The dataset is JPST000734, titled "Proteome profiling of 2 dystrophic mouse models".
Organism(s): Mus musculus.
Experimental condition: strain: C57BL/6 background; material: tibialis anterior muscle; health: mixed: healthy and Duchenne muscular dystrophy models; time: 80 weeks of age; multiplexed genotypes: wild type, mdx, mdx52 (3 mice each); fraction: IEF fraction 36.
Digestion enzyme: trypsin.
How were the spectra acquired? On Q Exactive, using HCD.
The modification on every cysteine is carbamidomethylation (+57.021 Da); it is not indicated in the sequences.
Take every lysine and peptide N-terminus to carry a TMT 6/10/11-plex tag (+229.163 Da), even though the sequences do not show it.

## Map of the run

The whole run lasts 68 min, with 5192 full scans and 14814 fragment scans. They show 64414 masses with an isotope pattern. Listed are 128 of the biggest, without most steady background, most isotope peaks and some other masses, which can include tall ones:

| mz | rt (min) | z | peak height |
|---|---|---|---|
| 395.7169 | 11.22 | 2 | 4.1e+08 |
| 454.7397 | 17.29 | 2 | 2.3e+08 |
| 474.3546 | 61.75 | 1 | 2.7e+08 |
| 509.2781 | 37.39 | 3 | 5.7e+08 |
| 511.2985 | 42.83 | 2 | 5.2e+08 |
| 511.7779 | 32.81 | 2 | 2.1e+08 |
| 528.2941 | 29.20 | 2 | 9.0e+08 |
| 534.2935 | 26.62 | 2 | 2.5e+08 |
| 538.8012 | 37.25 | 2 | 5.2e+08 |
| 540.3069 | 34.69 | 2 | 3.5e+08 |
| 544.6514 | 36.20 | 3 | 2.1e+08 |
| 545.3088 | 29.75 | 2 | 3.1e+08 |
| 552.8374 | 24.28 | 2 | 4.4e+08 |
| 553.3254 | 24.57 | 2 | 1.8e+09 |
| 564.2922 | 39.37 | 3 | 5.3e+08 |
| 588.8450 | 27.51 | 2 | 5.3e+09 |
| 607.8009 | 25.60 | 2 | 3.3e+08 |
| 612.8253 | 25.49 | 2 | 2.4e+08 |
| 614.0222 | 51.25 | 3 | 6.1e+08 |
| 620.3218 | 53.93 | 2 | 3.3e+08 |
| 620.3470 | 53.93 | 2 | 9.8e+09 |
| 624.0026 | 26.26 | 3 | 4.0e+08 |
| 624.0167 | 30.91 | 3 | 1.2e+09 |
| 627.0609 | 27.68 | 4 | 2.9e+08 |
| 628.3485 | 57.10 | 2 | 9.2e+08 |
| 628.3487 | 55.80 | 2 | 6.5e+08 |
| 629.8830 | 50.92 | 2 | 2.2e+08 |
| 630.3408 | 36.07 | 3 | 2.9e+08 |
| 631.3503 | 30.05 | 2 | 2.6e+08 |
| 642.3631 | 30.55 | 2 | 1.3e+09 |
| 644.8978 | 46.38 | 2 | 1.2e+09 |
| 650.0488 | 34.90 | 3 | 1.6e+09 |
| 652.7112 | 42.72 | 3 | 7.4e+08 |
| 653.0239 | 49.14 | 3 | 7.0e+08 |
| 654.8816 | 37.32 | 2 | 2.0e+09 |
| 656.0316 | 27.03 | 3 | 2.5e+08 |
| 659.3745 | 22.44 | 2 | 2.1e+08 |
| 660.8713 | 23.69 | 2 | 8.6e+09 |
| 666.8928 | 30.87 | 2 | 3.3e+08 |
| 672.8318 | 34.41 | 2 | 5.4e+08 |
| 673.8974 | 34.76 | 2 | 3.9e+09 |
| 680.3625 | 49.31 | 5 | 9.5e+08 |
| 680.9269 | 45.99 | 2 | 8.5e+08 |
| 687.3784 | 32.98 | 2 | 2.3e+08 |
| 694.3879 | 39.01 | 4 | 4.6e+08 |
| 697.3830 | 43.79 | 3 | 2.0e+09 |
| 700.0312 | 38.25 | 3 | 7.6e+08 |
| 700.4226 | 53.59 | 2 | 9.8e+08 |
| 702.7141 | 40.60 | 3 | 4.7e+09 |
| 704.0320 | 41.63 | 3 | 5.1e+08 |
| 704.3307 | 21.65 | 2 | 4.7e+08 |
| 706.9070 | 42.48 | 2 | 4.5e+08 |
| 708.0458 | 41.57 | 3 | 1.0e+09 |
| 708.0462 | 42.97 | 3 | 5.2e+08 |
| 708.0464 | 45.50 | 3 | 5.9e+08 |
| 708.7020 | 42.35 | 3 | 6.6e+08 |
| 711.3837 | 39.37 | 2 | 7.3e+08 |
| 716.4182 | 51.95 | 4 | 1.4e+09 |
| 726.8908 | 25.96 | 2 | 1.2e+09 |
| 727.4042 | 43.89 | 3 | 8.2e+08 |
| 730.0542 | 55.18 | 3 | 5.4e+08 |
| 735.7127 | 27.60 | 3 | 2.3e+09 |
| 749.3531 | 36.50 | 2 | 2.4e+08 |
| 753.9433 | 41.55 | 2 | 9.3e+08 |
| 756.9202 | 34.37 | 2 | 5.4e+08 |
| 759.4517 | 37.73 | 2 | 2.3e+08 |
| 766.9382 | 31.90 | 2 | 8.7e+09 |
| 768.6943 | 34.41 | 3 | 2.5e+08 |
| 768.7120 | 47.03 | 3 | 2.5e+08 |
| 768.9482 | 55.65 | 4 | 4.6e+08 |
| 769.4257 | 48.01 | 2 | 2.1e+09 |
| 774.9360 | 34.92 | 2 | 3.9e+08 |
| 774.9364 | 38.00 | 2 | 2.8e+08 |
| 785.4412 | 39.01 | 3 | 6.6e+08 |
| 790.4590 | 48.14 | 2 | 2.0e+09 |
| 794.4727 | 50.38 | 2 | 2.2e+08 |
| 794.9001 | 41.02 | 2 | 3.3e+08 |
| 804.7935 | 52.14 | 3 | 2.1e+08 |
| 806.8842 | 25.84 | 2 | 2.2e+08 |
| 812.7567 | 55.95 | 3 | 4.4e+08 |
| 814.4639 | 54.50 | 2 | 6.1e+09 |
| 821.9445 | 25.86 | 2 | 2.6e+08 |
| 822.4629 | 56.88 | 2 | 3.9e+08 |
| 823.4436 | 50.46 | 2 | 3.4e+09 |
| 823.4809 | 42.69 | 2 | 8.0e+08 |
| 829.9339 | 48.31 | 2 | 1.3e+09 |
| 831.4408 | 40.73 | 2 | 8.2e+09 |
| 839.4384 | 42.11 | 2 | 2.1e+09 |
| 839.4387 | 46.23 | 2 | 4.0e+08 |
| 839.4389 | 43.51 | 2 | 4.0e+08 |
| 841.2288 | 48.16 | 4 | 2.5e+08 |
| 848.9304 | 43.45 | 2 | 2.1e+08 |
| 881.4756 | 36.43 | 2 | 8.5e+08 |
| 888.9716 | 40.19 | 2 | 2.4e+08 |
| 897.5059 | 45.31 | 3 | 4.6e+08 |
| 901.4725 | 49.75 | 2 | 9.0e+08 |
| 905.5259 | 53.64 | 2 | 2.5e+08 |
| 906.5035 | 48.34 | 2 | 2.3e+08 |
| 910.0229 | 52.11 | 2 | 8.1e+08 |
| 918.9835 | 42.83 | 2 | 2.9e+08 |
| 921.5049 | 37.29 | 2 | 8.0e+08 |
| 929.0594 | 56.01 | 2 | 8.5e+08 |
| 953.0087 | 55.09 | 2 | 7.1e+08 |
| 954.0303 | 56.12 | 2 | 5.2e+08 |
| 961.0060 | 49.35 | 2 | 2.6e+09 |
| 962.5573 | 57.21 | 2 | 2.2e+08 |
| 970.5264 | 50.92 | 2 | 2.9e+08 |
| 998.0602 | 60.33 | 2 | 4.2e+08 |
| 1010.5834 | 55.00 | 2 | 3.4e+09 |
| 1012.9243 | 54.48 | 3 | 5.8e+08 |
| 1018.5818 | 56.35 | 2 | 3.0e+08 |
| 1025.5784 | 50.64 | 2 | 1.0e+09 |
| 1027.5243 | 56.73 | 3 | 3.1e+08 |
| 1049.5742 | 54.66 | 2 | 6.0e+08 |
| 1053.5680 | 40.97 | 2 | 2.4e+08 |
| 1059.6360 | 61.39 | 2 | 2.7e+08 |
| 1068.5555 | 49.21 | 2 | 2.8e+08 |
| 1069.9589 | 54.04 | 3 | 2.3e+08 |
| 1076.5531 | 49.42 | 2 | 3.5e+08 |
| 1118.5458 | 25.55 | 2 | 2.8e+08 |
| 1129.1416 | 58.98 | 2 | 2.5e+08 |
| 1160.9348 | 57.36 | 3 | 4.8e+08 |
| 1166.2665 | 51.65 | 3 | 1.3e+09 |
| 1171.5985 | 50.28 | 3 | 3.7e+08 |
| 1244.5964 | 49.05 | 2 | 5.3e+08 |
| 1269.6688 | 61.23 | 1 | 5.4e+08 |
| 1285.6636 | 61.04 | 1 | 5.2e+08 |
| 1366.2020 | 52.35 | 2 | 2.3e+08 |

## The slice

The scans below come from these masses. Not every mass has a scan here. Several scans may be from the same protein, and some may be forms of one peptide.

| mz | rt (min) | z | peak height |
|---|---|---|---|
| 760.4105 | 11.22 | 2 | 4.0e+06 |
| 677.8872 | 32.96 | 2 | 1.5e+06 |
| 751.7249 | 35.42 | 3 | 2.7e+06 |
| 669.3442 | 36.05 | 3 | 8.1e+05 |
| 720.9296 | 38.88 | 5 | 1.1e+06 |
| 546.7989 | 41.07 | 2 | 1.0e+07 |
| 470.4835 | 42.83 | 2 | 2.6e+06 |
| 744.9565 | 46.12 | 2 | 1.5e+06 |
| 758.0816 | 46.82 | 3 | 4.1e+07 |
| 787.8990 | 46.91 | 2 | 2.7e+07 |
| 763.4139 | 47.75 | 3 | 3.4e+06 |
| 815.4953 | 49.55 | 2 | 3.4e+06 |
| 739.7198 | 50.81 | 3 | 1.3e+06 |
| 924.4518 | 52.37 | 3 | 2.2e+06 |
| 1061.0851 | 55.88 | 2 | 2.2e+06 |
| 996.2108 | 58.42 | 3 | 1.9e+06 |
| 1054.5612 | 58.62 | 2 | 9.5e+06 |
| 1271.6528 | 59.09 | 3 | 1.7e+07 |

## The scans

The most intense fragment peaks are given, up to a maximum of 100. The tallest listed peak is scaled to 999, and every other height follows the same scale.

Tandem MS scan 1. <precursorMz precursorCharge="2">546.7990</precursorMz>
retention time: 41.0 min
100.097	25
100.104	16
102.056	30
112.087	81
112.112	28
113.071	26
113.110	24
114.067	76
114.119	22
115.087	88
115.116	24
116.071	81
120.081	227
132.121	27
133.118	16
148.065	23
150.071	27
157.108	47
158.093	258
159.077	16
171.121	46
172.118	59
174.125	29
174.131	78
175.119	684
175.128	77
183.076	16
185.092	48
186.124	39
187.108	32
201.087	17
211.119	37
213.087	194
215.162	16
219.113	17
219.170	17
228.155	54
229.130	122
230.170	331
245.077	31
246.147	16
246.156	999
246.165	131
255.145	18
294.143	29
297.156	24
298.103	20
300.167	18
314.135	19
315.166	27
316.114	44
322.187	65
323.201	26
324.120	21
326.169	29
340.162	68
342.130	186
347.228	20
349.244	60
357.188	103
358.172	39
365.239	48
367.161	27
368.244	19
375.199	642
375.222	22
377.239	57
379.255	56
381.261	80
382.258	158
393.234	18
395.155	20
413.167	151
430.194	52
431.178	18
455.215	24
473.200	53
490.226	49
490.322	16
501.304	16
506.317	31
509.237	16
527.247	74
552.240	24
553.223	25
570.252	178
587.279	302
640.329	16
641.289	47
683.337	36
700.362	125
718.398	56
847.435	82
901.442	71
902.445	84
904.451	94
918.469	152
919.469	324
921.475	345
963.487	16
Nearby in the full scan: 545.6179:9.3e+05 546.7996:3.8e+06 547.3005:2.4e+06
Top candidate: no reliable match

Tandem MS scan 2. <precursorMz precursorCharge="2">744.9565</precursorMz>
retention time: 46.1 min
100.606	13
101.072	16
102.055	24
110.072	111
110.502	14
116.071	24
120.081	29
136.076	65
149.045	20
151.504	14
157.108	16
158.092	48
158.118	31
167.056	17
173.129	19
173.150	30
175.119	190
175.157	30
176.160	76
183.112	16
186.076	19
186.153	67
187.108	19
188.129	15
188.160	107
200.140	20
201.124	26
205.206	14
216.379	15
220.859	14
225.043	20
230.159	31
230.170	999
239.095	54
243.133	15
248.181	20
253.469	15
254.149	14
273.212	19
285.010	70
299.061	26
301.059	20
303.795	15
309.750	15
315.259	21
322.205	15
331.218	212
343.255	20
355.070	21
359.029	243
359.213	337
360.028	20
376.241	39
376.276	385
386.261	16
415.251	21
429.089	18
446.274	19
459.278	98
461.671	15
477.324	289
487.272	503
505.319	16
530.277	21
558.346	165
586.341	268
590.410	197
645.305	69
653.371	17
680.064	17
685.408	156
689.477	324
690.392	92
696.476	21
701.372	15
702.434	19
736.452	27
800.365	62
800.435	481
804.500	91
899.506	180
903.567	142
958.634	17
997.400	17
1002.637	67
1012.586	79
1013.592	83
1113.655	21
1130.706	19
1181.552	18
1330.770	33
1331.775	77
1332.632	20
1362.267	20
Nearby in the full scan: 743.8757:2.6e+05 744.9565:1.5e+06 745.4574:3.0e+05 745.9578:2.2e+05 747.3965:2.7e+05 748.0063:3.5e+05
Top candidate: EQVVDVLTK
Confidence: 0.99
Runners-up: nothing close
Peak annotations:
m/z 101.072: immonium Q
m/z 102.055: immonium E
m/z 230.170: intact tag
m/z 331.218: a1
m/z 359.213: b1
m/z 376.276: y1
m/z 459.278: a2
m/z 477.324: y2
m/z 487.272: b2
m/z 558.346: a3
m/z 586.341: b3
m/z 590.410: y3
m/z 685.408: b4
m/z 689.477: y4
m/z 736.452: precursor-NH3++
m/z 800.435: b5
m/z 804.500: y5
m/z 899.506: b6
m/z 903.567: y6
m/z 1002.637: y7
m/z 1012.586: b7
m/z 1013.592: b7 isotope
m/z 1130.706: y8

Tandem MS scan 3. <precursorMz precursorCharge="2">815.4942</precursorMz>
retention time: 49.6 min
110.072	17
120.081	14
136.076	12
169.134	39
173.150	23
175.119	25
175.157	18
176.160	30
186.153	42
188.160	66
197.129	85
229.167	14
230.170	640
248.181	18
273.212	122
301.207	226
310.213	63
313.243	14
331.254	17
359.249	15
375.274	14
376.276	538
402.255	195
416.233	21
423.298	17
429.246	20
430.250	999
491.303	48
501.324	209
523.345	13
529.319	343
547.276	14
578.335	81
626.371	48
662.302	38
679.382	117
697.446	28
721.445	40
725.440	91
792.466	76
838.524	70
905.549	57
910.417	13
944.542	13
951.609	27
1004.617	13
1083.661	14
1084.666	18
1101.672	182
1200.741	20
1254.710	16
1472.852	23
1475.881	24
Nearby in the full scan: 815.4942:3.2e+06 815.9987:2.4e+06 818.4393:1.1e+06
Top candidate: AEVPVLLTSDK
Confidence: 0.99
Runners-up: nothing close
Peak annotations:
m/z 169.134: int. VP-CO
m/z 197.129: int. VP
m/z 230.170: intact tag
m/z 273.212: a1
m/z 301.207: b1
m/z 310.213: int. PVL
m/z 359.249: y1-NH3
m/z 376.276: y1
m/z 402.255: a2
m/z 423.298: int. PVLL
m/z 430.250: b2
m/z 491.303: y2
m/z 501.324: a3
m/z 529.319: b3
m/z 578.335: y3
m/z 626.371: b4
m/z 679.382: y4
m/z 697.446: a5
m/z 725.440: b5
m/z 792.466: y5
m/z 838.524: b6
m/z 905.549: y6
m/z 951.609: b7
m/z 1004.617: y7
m/z 1083.661: y8-H2O
m/z 1084.666: y8-H2O isotope
m/z 1101.672: y8
m/z 1200.741: y9
m/z 1254.710: b10
Looks chimeric with: GEMDTFPTFK, charge 2, m/z 815.93; its peaks: b2 416.233, y2 523.345, b3 547.276, b4 662.302, y4 721.445, b6 910.417

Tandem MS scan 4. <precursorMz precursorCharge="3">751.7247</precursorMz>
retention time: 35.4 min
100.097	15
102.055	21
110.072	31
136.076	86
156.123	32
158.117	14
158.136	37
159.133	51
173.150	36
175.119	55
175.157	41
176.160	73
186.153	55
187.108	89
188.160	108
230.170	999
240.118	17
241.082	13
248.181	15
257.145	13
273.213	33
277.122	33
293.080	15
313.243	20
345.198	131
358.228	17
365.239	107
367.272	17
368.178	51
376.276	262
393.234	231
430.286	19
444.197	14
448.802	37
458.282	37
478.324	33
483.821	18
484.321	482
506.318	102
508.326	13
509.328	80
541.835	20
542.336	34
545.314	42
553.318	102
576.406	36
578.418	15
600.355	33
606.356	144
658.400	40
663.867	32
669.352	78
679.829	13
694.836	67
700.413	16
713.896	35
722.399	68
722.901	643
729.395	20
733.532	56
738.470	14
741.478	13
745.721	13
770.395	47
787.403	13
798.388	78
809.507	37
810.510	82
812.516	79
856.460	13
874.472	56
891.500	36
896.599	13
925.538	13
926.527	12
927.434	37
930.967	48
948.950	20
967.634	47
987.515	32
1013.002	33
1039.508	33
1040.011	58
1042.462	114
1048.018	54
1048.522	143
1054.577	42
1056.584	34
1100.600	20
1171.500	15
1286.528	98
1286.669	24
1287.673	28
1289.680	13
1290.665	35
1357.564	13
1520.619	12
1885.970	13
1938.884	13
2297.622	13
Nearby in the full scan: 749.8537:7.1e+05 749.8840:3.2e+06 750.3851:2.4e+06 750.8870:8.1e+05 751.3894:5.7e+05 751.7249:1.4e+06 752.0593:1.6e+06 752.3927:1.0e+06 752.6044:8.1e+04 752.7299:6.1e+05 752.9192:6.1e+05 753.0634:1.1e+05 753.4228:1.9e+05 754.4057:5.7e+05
Top candidate: YLM(+31.99)EEDEDAYKK
Confidence: 0.90
Runners-up: nothing close
Peak annotations:
m/z 102.055: immonium E
m/z 136.076: immonium Y
m/z 230.170: intact tag
m/z 365.239: a1
m/z 367.272: y2++
m/z 376.276: y1
m/z 393.234: b1
m/z 448.802: y3++
m/z 478.324: a2
m/z 484.321: y4++
m/z 506.318: b2
m/z 541.835: y5++
m/z 606.356: y6++
m/z 663.867: y7++
m/z 669.352: b3
m/z 733.532: y2
m/z 745.721: precursor-H2O+++
m/z 770.395: a4
m/z 798.388: b4
m/z 896.599: y3
m/z 927.434: b5
m/z 930.967: y11++
m/z 967.634: y4
m/z 1042.462: b6
m/z 1171.500: b7
m/z 1286.528: b8
m/z 1357.564: b9
m/z 1520.619: b10

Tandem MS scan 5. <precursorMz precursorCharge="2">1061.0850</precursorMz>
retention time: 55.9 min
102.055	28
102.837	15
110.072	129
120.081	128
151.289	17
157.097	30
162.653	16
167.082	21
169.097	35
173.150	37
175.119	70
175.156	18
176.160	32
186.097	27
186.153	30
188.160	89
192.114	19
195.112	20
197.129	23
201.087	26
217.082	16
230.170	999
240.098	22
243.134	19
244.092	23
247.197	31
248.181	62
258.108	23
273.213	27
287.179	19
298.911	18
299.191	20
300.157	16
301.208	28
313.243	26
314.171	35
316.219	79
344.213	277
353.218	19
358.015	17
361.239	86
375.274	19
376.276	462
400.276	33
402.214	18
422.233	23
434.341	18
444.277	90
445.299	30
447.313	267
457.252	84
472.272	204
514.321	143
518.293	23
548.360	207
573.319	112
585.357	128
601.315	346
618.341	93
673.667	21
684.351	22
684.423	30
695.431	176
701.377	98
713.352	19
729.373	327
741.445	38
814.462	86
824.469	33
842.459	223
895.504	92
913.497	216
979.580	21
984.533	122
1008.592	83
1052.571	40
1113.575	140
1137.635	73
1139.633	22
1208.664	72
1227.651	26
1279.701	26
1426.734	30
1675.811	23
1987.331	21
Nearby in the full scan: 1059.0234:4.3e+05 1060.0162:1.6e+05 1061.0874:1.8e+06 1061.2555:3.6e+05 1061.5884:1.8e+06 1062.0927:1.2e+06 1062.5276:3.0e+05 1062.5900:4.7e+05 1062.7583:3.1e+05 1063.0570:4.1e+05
Top candidate: NQEQLAAELAEFTAK
Confidence: 0.99
Runners-up: nothing close
Peak annotations:
m/z 102.055: immonium E
m/z 120.081: immonium F
m/z 201.087: int. AE
m/z 230.170: intact tag
m/z 240.098: int. QE-H2O
m/z 243.134: int. EL
m/z 258.108: int. QE
m/z 314.171: int. AEL
m/z 316.219: a1
m/z 344.213: b1
m/z 376.276: y1
m/z 444.277: a2
m/z 447.313: y2
m/z 472.272: b2
m/z 548.360: y3
m/z 573.319: a3
m/z 601.315: b3
m/z 695.431: y4
m/z 701.377: a4
m/z 729.373: b4
m/z 814.462: a5
m/z 824.469: y5
m/z 842.459: b5
m/z 895.504: y6
m/z 913.497: b6
m/z 984.533: b7
m/z 1008.592: y7
m/z 1052.571: precursor-NH3++
m/z 1113.575: b8
m/z 1137.635: y8
m/z 1208.664: y9
m/z 1279.701: y10
m/z 1426.734: b11

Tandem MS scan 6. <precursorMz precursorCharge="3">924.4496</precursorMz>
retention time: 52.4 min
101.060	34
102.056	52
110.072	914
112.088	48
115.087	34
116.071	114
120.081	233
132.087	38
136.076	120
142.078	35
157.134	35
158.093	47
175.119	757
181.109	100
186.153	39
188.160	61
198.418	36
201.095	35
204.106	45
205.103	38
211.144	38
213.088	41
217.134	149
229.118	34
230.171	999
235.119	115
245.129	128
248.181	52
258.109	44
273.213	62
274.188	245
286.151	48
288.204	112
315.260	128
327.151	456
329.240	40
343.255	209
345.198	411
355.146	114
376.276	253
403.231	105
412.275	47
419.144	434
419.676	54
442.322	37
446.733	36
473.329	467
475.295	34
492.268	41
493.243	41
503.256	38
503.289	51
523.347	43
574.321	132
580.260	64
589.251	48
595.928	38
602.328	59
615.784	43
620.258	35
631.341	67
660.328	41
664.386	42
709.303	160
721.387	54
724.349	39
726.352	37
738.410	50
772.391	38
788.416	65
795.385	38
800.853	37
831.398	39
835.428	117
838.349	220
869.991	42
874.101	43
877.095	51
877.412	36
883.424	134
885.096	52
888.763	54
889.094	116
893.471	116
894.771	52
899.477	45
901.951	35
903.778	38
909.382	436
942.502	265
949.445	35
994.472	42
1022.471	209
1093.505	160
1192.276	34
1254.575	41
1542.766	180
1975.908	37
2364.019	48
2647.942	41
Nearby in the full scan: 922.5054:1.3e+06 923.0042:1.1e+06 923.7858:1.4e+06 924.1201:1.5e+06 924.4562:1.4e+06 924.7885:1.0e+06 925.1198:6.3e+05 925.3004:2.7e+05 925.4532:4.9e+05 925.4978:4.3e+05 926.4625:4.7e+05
Top candidate: no peptide assigned

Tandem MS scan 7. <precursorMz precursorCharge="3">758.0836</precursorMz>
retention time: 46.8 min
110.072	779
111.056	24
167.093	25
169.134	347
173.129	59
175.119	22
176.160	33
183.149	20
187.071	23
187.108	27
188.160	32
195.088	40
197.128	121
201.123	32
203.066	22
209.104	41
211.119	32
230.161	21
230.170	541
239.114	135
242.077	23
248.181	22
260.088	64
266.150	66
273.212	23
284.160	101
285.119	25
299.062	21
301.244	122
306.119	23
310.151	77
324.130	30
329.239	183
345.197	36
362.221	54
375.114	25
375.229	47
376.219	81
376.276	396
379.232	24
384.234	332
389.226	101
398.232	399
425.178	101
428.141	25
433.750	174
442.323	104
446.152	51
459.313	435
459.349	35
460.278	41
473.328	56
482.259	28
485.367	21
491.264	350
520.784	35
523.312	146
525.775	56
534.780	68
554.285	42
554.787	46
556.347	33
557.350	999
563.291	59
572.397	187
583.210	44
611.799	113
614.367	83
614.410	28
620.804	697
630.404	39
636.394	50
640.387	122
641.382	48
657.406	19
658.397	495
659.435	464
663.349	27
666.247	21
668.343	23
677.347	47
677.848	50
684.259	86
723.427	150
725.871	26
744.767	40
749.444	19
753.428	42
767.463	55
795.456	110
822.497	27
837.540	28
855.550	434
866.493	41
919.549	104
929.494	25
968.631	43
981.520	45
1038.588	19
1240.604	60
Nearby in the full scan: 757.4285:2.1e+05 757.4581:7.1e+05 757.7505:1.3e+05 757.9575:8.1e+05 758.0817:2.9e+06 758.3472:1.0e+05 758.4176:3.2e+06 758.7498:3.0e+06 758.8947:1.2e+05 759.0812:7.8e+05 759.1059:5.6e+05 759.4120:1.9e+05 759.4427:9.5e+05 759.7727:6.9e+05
Top candidate: VLDTHADSGDLPVSLM(+15.99)K
Confidence: 0.99
Runners-up: nothing close
Peak annotations:
m/z 110.072: immonium H
m/z 169.134: int. PV-CO
m/z 173.129: int. SL-CO
m/z 187.071: int. AD
m/z 187.108: int. VS
m/z 197.128: int. PV
m/z 201.123: int. SL
m/z 203.066: int. DS
m/z 209.104: int. HA
m/z 211.119: int. TH-CO
m/z 230.170: intact tag
m/z 239.114: int. TH
m/z 242.077: int. DSG-H2O
m/z 260.088: int. DSG
m/z 266.150: int. PVS-H2O
m/z 284.160: int. PVS
m/z 301.244: a1
m/z 310.151: int. THA
m/z 324.130: int. HAD
m/z 329.239: b1
m/z 362.221: y4++
m/z 375.114: int. DSGD
m/z 376.276: y1
m/z 389.226: b5-H2O++
m/z 398.232: b5++
m/z 425.178: int. DTHA
m/z 433.750: b6++
m/z 442.323: b2
m/z 459.313: y2-CH4SO
m/z 460.278: y6++
m/z 482.259: b7-H2O++
m/z 491.264: b7++
m/z 523.312: y2
m/z 525.775: b8-H2O++
m/z 534.780: b8++
m/z 554.285: b9-H2O++
m/z 554.787: b9-H2O++ isotope
m/z 557.350: b3
m/z 563.291: b9++
m/z 572.397: y3-CH4SO
m/z 611.799: b10-H2O++
m/z 620.804: b10++
m/z 630.404: a4
m/z 636.394: y3
m/z 640.387: b4-H2O
m/z 658.397: b4
m/z 668.343: b11-H2O++
m/z 677.347: b11++
m/z 677.848: b11++ isotope
m/z 723.427: y4
m/z 725.871: b12++
m/z 767.463: a5
m/z 795.456: b5
m/z 822.497: y5
m/z 855.550: y6-CH4SO
m/z 866.493: b6
m/z 919.549: y6
m/z 968.631: y7-CH4SO
m/z 981.520: b7
m/z 1240.604: b10

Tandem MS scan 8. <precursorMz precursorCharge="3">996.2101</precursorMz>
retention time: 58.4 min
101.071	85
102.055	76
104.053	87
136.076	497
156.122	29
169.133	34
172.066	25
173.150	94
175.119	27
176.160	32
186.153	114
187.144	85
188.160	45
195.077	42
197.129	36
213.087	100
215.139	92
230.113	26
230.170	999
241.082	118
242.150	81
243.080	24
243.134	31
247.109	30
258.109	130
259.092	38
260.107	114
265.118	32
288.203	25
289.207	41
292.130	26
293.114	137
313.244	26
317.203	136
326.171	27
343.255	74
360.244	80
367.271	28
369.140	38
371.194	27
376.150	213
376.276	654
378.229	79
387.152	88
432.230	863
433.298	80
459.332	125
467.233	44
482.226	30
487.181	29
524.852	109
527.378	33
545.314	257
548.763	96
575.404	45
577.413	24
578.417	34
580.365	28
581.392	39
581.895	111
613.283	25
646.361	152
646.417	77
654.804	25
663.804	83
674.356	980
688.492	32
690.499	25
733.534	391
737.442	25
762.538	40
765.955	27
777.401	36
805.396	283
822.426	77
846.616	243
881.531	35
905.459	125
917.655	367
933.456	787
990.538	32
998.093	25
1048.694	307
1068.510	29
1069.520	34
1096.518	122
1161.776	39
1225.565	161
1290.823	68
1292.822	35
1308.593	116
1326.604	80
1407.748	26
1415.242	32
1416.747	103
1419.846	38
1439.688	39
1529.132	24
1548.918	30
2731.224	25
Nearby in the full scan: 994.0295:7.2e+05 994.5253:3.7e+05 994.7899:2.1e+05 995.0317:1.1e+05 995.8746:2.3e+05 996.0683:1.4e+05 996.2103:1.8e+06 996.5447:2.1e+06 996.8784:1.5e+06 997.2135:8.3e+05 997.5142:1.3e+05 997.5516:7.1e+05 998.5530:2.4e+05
Top candidate: SDLEMQYETLQEELMALKK
Confidence: 0.99
Runners-up: nothing close
Peak annotations:
m/z 101.071: immonium Q
m/z 102.055: immonium E
m/z 104.053: immonium M
m/z 136.076: immonium Y
m/z 187.144: int. TL-CO
m/z 197.129: int. TL-H2O
m/z 215.139: int. TL
m/z 230.113: int. QE-CO
m/z 230.170: intact tag
m/z 241.082: int. EE-H2O
m/z 242.150: int. LQ
m/z 243.134: int. LE
m/z 258.109: int. QE
m/z 259.092: int. EE
m/z 260.107: int. MQ
m/z 265.118: int. YE-CO
m/z 289.207: a1
m/z 292.130: int. QY
m/z 293.114: int. YE
m/z 317.203: b1
m/z 367.271: y2++
m/z 369.140: int. QEE-H2O
m/z 371.194: int. LQE
m/z 376.276: y1
m/z 387.152: int. QEE
m/z 432.230: b2
m/z 459.332: y4++
m/z 524.852: y5++
m/z 545.314: b3
m/z 581.392: y6++
m/z 646.361: a4
m/z 674.356: b4
m/z 733.534: y2
m/z 765.955: y9-NH3++
m/z 777.401: a5
m/z 805.396: b5
m/z 846.616: y3
m/z 881.531: y11++
m/z 905.459: a6
m/z 917.655: y4
m/z 933.456: b6
m/z 990.538: precursor-NH3+++
m/z 1048.694: y5
m/z 1096.518: b7
m/z 1161.776: y6
m/z 1225.565: b8
m/z 1290.823: y7
m/z 1308.593: b9-H2O
m/z 1326.604: b9
m/z 1439.688: b10

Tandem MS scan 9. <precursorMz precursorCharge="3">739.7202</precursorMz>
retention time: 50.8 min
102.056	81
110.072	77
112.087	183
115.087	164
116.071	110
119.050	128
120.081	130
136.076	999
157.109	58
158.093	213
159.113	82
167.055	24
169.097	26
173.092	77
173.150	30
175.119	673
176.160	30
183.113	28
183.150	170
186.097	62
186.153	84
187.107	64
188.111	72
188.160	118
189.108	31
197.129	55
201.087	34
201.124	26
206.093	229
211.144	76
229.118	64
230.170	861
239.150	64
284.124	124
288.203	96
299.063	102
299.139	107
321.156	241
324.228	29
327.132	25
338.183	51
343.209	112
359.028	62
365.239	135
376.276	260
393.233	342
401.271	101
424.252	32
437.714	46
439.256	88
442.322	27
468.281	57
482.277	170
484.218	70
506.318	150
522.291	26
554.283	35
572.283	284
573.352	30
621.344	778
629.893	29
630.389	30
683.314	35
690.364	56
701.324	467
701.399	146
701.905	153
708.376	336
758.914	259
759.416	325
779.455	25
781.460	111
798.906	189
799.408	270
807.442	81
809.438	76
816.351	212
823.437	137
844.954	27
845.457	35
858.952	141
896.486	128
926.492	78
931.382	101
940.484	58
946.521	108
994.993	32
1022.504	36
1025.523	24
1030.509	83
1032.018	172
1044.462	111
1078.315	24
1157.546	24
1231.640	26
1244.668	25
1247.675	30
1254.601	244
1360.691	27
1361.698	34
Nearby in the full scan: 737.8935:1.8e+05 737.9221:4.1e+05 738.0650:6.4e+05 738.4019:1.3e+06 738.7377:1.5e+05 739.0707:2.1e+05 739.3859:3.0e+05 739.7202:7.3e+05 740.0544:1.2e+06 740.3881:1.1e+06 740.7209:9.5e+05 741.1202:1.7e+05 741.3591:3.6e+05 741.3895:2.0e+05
Top candidate: YLDSVRPLLDDEAYYR
Confidence: 0.99
Runners-up: nothing close
Peak annotations:
m/z 102.056: immonium E
m/z 112.087: immonium R-NH3
m/z 136.076: immonium Y
m/z 157.109: y1-H2O
m/z 158.093: y1-NH3
m/z 159.113: int. SV-CO
m/z 169.097: int. SV-H2O
m/z 173.092: int. EA-CO
m/z 175.119: y1
m/z 183.150: int. PL-CO
m/z 187.107: int. SV
m/z 201.087: int. EA
m/z 201.124: int. LD-CO
m/z 211.144: int. PL
m/z 229.118: int. LD
m/z 230.170: intact tag
m/z 299.139: int. YY-CO
m/z 321.156: y2-NH3
m/z 324.228: int. PLL
m/z 327.132: int. YY
m/z 338.183: y2
m/z 343.209: int. SVR
m/z 365.239: a1
m/z 393.233: b1
m/z 439.256: int. PLLD
m/z 482.277: b6++
m/z 484.218: y3-NH3
m/z 506.318: b2
m/z 522.291: b7-NH3++
m/z 554.283: int. PLLDD
m/z 572.283: y4
m/z 621.344: b3
m/z 683.314: y5-H2O
m/z 690.364: b4-H2O
m/z 701.324: y5
m/z 701.399: b10++
m/z 701.905: b10++ isotope
m/z 708.376: b4
m/z 758.914: b11++
m/z 759.416: b11++ isotope
m/z 779.455: a5
m/z 798.906: y13++
m/z 799.408: y13++ isotope
m/z 807.442: b5
m/z 816.351: y6
m/z 823.437: b12++
m/z 858.952: b13++
m/z 931.382: y7
m/z 940.484: b14++
m/z 946.521: b6-NH3
m/z 1044.462: y8
m/z 1157.546: y9
m/z 1254.601: y10

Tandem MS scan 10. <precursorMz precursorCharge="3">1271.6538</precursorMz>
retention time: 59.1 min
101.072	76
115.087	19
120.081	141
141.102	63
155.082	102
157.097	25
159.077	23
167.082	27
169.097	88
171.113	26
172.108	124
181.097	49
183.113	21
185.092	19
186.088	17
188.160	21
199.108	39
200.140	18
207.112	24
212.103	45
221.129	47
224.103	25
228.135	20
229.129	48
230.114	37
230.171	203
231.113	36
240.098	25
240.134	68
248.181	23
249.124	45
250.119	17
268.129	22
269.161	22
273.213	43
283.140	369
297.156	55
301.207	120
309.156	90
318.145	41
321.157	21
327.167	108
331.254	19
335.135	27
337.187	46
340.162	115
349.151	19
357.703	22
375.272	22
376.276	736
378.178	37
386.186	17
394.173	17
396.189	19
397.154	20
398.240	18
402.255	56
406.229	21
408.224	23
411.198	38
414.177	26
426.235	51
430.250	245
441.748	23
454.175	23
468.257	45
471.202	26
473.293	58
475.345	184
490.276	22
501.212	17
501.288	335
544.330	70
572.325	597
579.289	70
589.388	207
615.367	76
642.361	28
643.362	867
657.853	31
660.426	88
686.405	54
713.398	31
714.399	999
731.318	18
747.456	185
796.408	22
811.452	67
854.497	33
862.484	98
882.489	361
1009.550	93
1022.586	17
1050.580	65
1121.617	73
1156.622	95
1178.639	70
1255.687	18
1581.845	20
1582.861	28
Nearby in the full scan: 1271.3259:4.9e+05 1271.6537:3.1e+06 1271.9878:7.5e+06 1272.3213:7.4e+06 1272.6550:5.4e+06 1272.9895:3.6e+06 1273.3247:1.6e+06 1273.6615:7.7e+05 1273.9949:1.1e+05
Top candidate: AEAAAAPAPAAGPGQMSFTFASPTQVFFDSANVK
Confidence: 0.99
Runners-up: nothing close
Peak annotations:
m/z 101.072: immonium Q
m/z 120.081: immonium F
m/z 141.102: int. AP-CO
m/z 155.082: int. GP
m/z 157.097: int. SP-CO
m/z 159.077: int. AS
m/z 167.082: int. SP-H2O
m/z 169.097: int. AP
m/z 171.113: int. PT-CO
m/z 181.097: int. PT-H2O
m/z 185.092: int. SP
m/z 186.088: int. GQ
m/z 199.108: int. PT
m/z 200.140: int. QV-CO
m/z 212.103: int. GPG
m/z 221.129: int. FT-CO
m/z 228.135: int. QV
m/z 230.114: int. TQ
m/z 230.171: intact tag
m/z 231.113: int. FT-H2O
m/z 240.134: int. AAP
m/z 249.124: int. FT
m/z 273.213: a1
m/z 283.140: int. PGQ
m/z 297.156: int. PAAG
m/z 301.207: b1
m/z 309.156: int. PTQ-H2O
m/z 327.167: int. PTQ
m/z 337.187: int. APAP
m/z 340.162: int. GPGQ
m/z 376.276: y1
m/z 396.189: int. FTF
m/z 402.255: a2
m/z 408.224: int. PAPAA
m/z 426.235: int. PTQV
m/z 430.250: b2
m/z 473.293: a3
m/z 475.345: y2
m/z 501.212: int. PGQMS
m/z 501.288: b3
m/z 544.330: a4
m/z 572.325: b4
m/z 589.388: y3
m/z 615.367: a5
m/z 643.362: b5
m/z 660.426: y4
m/z 686.405: a6
m/z 714.399: b6
m/z 747.456: y5
m/z 811.452: b7
m/z 854.497: a8
m/z 862.484: y6
m/z 882.489: b8
m/z 1009.550: y7
m/z 1022.586: a10
m/z 1050.580: b10
m/z 1121.617: b11
m/z 1156.622: y8
m/z 1178.639: b12
m/z 1255.687: y9
m/z 1581.845: y12
m/z 1582.861: y12 isotope

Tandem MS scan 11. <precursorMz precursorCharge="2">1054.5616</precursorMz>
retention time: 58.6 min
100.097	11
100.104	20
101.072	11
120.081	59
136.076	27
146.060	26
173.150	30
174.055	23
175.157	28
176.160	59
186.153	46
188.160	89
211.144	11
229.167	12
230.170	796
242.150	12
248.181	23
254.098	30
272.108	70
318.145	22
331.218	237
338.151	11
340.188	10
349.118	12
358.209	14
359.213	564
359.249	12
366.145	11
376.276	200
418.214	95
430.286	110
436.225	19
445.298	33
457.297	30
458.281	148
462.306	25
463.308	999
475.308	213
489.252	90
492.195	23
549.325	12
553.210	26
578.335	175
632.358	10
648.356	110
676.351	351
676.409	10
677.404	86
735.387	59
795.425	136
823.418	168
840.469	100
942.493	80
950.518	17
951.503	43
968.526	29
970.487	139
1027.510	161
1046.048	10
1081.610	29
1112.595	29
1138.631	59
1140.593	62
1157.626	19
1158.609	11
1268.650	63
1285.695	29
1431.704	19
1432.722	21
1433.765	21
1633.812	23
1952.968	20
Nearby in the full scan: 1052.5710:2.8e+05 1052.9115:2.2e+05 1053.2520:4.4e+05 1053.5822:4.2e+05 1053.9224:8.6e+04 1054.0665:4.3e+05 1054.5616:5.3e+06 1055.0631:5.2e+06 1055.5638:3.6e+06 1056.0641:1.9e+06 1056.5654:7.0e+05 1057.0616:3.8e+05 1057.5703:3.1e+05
Top candidate: EVW(+31.99)FFGLQYVDSK
Confidence: 0.90
Runners-up: nothing close
Peak annotations:
m/z 101.072: immonium Q
m/z 120.081: immonium F
m/z 136.076: immonium Y
m/z 230.170: intact tag
m/z 242.150: int. LQ
m/z 318.145: int. VW(+31.99)
m/z 331.218: a1
m/z 338.151: int. W(+31.99)F-CO
m/z 359.213: b1
m/z 359.249: y1-NH3
m/z 366.145: int. W(+31.99)F
m/z 376.276: y1
m/z 430.286: a2
m/z 445.298: y2-H2O
m/z 458.281: b2
m/z 463.308: y2
m/z 578.335: y3
m/z 648.356: a3
m/z 676.351: b3
m/z 677.404: y4
m/z 795.425: a4
m/z 823.418: b4
m/z 840.469: y5
m/z 942.493: a5
m/z 950.518: y6-H2O
m/z 951.503: y6-NH3
m/z 968.526: y6
m/z 970.487: b5
m/z 1027.510: b6
m/z 1046.048: precursor-NH3++
m/z 1081.610: y7
m/z 1112.595: a7
m/z 1138.631: y8
m/z 1140.593: b7
m/z 1268.650: b8
m/z 1285.695: y9
m/z 1431.704: b9
m/z 1633.812: y11-NH3

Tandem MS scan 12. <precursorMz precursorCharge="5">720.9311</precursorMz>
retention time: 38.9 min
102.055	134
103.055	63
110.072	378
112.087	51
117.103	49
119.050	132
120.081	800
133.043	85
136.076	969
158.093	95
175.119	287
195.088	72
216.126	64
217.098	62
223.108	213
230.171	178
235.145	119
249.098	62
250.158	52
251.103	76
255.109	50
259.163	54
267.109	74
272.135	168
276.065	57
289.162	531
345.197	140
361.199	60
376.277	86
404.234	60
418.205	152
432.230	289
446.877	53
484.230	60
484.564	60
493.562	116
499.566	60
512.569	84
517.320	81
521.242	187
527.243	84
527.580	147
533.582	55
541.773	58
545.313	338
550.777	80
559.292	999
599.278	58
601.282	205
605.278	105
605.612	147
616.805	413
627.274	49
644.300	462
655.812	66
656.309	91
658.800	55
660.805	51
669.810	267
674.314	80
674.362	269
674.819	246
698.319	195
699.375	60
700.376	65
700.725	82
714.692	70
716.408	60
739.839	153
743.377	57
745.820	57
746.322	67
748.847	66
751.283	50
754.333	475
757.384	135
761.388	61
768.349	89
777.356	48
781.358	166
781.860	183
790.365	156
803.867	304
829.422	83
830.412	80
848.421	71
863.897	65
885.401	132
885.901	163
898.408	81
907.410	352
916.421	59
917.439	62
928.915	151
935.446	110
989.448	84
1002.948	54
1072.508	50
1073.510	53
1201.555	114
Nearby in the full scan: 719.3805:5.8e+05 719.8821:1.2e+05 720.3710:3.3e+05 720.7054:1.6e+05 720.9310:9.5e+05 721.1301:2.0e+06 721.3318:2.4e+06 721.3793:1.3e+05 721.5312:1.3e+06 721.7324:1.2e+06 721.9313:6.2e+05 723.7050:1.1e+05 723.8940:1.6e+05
Top candidate: DSIESSSHEHGTTFSYVCDDGFRIPEENR
Confidence: 0.99
Runners-up: nothing close
Peak annotations:
m/z 102.055: immonium E
m/z 110.072: immonium H
m/z 112.087: immonium R-NH3
m/z 120.081: immonium F
m/z 133.043: immonium C(cam)
m/z 136.076: immonium Y
m/z 158.093: y1-NH3
m/z 175.119: y1
m/z 195.088: int. HG
m/z 223.108: int. SY-CO
m/z 230.171: intact tag
m/z 249.098: int. HE-H2O
m/z 251.103: int. SY
m/z 267.109: int. HE
m/z 272.135: y2-NH3
m/z 276.065: int. CD
m/z 289.162: y2
m/z 345.197: b1
m/z 361.199: int. GFR
m/z 404.234: a2
m/z 418.205: y3
m/z 432.230: b2
m/z 446.877: b10+++
m/z 499.566: b12+++
m/z 517.320: a3
m/z 545.313: b3
m/z 550.777: y9-NH3++
m/z 559.292: y9++
m/z 601.282: b9++
m/z 616.805: y10++
m/z 627.274: y5-NH3
m/z 644.300: y5
m/z 660.805: b10-H2O++
m/z 669.810: b10++
m/z 674.314: y11++
m/z 674.362: b4
m/z 698.319: b11++
m/z 739.839: b12-H2O++
m/z 743.377: b5-H2O
m/z 745.820: y12-NH3++
m/z 746.322: y12-NH3++ isotope
m/z 748.847: b12++
m/z 754.333: y12++
m/z 757.384: y6
m/z 761.388: b5
m/z 790.365: b13-H2O++
m/z 803.867: y13++
m/z 830.412: b6-H2O
m/z 848.421: b6
m/z 863.897: b14-H2O++
m/z 885.401: y14++
m/z 885.901: y14++ isotope
m/z 907.410: b15-H2O++
m/z 916.421: b15++
m/z 917.439: b7-H2O
m/z 928.915: y15++
m/z 935.446: b7
m/z 1072.508: b8
m/z 1073.510: b8 isotope
m/z 1201.555: b9

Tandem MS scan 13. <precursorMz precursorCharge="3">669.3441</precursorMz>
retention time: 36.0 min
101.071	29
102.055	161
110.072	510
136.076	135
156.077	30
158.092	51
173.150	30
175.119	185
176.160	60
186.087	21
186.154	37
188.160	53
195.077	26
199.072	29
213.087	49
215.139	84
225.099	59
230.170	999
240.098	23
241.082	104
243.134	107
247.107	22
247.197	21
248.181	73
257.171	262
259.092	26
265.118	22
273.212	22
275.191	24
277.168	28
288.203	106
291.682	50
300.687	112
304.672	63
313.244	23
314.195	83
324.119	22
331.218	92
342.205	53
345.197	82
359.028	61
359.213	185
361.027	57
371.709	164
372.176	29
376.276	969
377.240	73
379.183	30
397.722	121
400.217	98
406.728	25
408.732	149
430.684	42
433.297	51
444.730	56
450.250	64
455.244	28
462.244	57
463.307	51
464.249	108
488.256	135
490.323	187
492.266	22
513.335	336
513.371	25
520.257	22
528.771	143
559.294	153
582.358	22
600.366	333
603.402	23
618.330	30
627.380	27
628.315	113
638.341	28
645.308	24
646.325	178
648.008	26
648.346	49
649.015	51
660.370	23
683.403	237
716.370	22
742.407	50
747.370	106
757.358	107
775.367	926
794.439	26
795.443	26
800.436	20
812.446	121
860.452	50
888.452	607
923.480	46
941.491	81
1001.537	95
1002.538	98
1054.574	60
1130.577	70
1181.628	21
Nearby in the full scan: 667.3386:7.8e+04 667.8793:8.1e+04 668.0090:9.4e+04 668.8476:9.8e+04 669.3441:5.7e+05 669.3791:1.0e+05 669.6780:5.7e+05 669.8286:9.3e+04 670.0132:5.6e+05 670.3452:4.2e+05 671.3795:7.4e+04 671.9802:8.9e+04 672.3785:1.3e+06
Top candidate: EEASEILEEM(+15.99)SHK
Confidence: 0.99
Runners-up: nothing close
Peak annotations:
m/z 102.055: immonium E
m/z 110.072: immonium H
m/z 215.139: int. EI-CO
m/z 225.099: int. SH
m/z 230.170: intact tag
m/z 241.082: int. EE-H2O
m/z 243.134: int. EI
m/z 257.171: y2++
m/z 259.092: int. EE
m/z 291.682: y3-H2O++
m/z 300.687: y3++
m/z 331.218: a1
m/z 359.213: b1
m/z 372.176: int. LEE
m/z 376.276: y1
m/z 488.256: b2
m/z 513.335: y2
m/z 559.294: b3
m/z 582.358: y3-H2O
m/z 600.366: y3
m/z 618.330: a4
m/z 628.315: b4-H2O
m/z 646.325: b4
m/z 648.008: precursor-CH4SO+++
m/z 648.346: precursor-CH4SO+++ isotope
m/z 683.403: y4-CH4SO
m/z 747.370: a5
m/z 757.358: b5-H2O
m/z 775.367: b5
m/z 812.446: y5-CH4SO
m/z 860.452: a6
m/z 888.452: b6
m/z 941.491: y6-CH4SO
m/z 1001.537: b7
m/z 1002.538: b7 isotope
m/z 1054.574: y7-CH4SO
m/z 1130.577: b8

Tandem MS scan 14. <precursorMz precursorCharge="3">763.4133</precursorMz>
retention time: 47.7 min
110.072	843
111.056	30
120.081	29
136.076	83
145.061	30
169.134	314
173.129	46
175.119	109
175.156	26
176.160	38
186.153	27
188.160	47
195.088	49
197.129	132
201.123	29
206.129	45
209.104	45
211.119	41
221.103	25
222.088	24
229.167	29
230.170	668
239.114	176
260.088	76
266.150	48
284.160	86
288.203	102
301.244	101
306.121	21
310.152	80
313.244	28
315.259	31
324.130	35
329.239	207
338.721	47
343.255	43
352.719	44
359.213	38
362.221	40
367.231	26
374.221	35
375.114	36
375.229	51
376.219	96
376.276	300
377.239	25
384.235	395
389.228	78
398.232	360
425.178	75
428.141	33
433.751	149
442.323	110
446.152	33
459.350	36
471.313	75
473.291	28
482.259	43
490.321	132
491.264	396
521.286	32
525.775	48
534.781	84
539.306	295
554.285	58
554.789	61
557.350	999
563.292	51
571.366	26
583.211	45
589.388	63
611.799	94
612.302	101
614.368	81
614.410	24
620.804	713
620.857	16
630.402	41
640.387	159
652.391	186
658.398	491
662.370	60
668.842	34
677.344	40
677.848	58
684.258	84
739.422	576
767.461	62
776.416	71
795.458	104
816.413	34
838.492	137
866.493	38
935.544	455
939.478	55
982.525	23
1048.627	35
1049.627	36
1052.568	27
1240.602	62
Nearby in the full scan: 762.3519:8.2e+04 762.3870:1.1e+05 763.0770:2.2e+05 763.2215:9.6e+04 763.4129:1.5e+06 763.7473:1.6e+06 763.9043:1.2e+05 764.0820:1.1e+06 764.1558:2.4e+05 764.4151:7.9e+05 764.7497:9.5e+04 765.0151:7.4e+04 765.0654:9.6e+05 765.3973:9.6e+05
Compared with scan 7, the neutral mass is about 15.99 Da heavier. Shared peaks include that scan's b6++, b7++, b8++, b9++, b10, b10++, b11++ and y1. Moved by the same mass: that scan's y2 to 539.306, y3 to 652.391, y4 to 739.422, y5 to 838.492, y6 to 935.544.
Top candidate: VLDTHADSGDLPVSLM(+31.99)K
Confidence: 0.90
Runners-up: nothing close
Peak annotations:
m/z 110.072: immonium H
m/z 145.061: int. SG
m/z 169.134: int. PV-CO
m/z 173.129: int. SL-CO
m/z 197.129: int. PV
m/z 201.123: int. SL
m/z 209.104: int. HA
m/z 211.119: int. TH-CO
m/z 221.103: int. TH-H2O
m/z 230.170: intact tag
m/z 239.114: int. TH
m/z 260.088: int. DSG
m/z 266.150: int. PVS-H2O
m/z 284.160: int. PVS
m/z 301.244: a1
m/z 310.152: int. THA
m/z 324.130: int. HAD
m/z 329.239: b1
m/z 375.114: int. DSGD
m/z 376.276: y1
m/z 389.228: b5-H2O++
m/z 398.232: b5++
m/z 425.178: int. DTHA
m/z 433.751: b6++
m/z 442.323: b2
m/z 482.259: b7-H2O++
m/z 491.264: b7++
m/z 525.775: b8-H2O++
m/z 534.781: b8++
m/z 539.306: y2
m/z 554.285: b9-H2O++
m/z 554.789: b9-H2O++ isotope
m/z 557.350: b3
m/z 563.292: b9++
m/z 611.799: b10-H2O++
m/z 612.302: b10-H2O++ isotope
m/z 620.804: b10++
m/z 630.402: a4
m/z 640.387: b4-H2O
m/z 652.391: y3
m/z 658.398: b4
m/z 677.344: b11++
m/z 677.848: b11++ isotope
m/z 739.422: y4
m/z 767.461: a5
m/z 795.458: b5
m/z 838.492: y5
m/z 866.493: b6
m/z 935.544: y6
m/z 1048.627: y7
m/z 1049.627: y7 isotope
m/z 1240.602: b10

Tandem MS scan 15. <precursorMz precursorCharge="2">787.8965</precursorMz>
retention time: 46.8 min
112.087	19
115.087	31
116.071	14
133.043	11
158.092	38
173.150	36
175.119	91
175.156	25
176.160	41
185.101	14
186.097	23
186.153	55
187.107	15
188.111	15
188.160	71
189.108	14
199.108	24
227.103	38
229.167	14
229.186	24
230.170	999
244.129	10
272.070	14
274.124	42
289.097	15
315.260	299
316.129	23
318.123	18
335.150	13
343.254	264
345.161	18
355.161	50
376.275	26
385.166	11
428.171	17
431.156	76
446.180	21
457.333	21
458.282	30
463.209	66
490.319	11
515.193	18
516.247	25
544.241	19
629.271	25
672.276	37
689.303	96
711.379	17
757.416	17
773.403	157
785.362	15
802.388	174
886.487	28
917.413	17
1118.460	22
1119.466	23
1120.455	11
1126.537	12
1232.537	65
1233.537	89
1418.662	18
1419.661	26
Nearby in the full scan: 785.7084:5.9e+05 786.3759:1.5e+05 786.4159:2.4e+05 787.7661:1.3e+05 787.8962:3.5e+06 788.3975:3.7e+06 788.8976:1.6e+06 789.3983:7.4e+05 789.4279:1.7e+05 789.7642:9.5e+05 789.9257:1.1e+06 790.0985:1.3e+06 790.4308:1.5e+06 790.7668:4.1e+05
Top candidate: LPW(+31.99)DIPEQCR
Confidence: 0.90
Runners-up: nothing close
Peak annotations:
m/z 112.087: immonium R-NH3
m/z 133.043: immonium C(cam)
m/z 158.092: y1-NH3
m/z 175.119: y1
m/z 199.108: int. PE-CO
m/z 227.103: int. PE
m/z 230.170: intact tag
m/z 289.097: int. QC
m/z 315.260: a1
m/z 316.129: int. PW(+31.99)
m/z 318.123: y2-NH3
m/z 335.150: y2
m/z 343.254: b1
m/z 355.161: int. PEQ
m/z 431.156: int. PW(+31.99)D
m/z 446.180: y3-NH3
m/z 463.209: y3
m/z 515.193: int. PEQC
m/z 544.241: int. PW(+31.99)DI
m/z 672.276: y5-NH3
m/z 689.303: y5
m/z 773.403: b4
m/z 785.362: y6-NH3
m/z 802.388: y6
m/z 886.487: b5
m/z 917.413: y7
m/z 1118.460: y8-NH3
m/z 1119.466: y8-NH3 isotope
m/z 1232.537: y9
m/z 1233.537: y9 isotope

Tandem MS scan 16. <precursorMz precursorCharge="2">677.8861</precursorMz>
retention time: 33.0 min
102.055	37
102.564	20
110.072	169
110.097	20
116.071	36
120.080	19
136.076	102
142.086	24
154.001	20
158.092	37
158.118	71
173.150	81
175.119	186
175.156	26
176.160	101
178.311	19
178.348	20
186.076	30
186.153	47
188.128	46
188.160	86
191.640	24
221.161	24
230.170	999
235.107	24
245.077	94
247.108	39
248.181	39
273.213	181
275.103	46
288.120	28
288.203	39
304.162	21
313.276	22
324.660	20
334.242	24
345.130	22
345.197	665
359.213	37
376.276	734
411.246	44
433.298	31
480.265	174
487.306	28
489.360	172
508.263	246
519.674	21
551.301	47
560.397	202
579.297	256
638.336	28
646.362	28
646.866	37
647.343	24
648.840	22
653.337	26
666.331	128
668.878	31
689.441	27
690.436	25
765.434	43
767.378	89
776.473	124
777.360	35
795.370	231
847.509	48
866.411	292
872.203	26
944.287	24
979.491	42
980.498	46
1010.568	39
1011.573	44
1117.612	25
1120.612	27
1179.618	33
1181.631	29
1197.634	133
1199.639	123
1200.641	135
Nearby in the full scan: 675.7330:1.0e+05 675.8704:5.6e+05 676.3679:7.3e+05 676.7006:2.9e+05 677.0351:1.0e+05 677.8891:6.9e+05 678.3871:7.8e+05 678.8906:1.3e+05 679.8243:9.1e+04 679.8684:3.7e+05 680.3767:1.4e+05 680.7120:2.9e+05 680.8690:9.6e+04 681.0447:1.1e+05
Top candidate: DYASEAIK
Confidence: 0.99
Runners-up: nothing close
Peak annotations:
m/z 102.055: immonium E
m/z 136.076: immonium Y
m/z 230.170: intact tag
m/z 235.107: int. YA
m/z 288.120: int. ASE
m/z 345.197: b1
m/z 376.276: y1
m/z 480.265: a2
m/z 489.360: y2
m/z 508.263: b2
m/z 551.301: a3
m/z 560.397: y3
m/z 579.297: b3
m/z 638.336: a4
m/z 666.331: b4
m/z 668.878: precursor-H2O++
m/z 689.441: y4
m/z 767.378: a5
m/z 776.473: y5
m/z 777.360: b5-H2O
m/z 795.370: b5
m/z 847.509: y6
m/z 866.411: b6
m/z 979.491: b7
m/z 980.498: b7 isotope
m/z 1010.568: y7
m/z 1011.573: y7 isotope

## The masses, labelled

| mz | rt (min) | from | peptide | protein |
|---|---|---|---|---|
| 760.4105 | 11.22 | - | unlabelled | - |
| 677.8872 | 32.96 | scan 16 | DYASEAIK | Hspa9 |
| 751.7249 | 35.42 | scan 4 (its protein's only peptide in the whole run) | YLM(+31.99)EEDEDAYKK | Rpl5 (rests on one peptide) |
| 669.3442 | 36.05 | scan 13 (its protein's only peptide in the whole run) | EEASEILEEM(+15.99)SHK | Gnpat (rests on one peptide) |
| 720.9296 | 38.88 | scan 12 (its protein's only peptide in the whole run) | DSIESSSHEHGTTFSYVCDDGFRIPEENR | Cfh (rests on one peptide) |
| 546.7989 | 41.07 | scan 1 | unlabelled | - |
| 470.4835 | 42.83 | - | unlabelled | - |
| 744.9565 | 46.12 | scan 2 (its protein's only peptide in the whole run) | EQVVDVLTK | Nudt12 (rests on one peptide) |
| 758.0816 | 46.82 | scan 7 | VLDTHADSGDLPVSLM(+15.99)K | Map4 |
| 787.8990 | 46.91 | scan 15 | LPW(+31.99)DIPEQCR | Cpt1b |
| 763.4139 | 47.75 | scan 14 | VLDTHADSGDLPVSLM(+31.99)K | Map4 |
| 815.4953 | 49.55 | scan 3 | AEVPVLLTSDK | Map4 |
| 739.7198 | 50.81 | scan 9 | YLDSVRPLLDDEAYYR | Cpt1b |
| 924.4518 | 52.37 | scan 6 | unlabelled | - |
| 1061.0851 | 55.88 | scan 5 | NQEQLAAELAEFTAK | Rdx |
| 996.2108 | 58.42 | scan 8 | SDLEMQYETLQEELMALKK | KRT9 of Homo sapiens (or a close relative), a contaminant |
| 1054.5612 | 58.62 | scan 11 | EVW(+31.99)FFGLQYVDSK | Rdx |
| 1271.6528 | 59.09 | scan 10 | AEAAAAPAPAAGPGQMSFTFASPTQVFFDSANVK | Atp5f1d |

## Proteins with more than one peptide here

- Scans 3, 7 and 14: 2 peptides of Microtubule-associated protein (Map4, A0A0G2JFH2). These scans cover residues 413-423 and 909-925 of its 1441 residues.
- Scans 5 and 11: 2 peptides of Radixin (Rdx, P26043). These scans cover residues 41-53 and 413-427 of its 583 residues.
- Scans 9 and 15: 2 peptides of Carnitine O-palmitoyltransferase 1, muscle isoform (Cpt1b, Q924X2). These scans cover residues 188-203 and 518-527 of its 772 residues.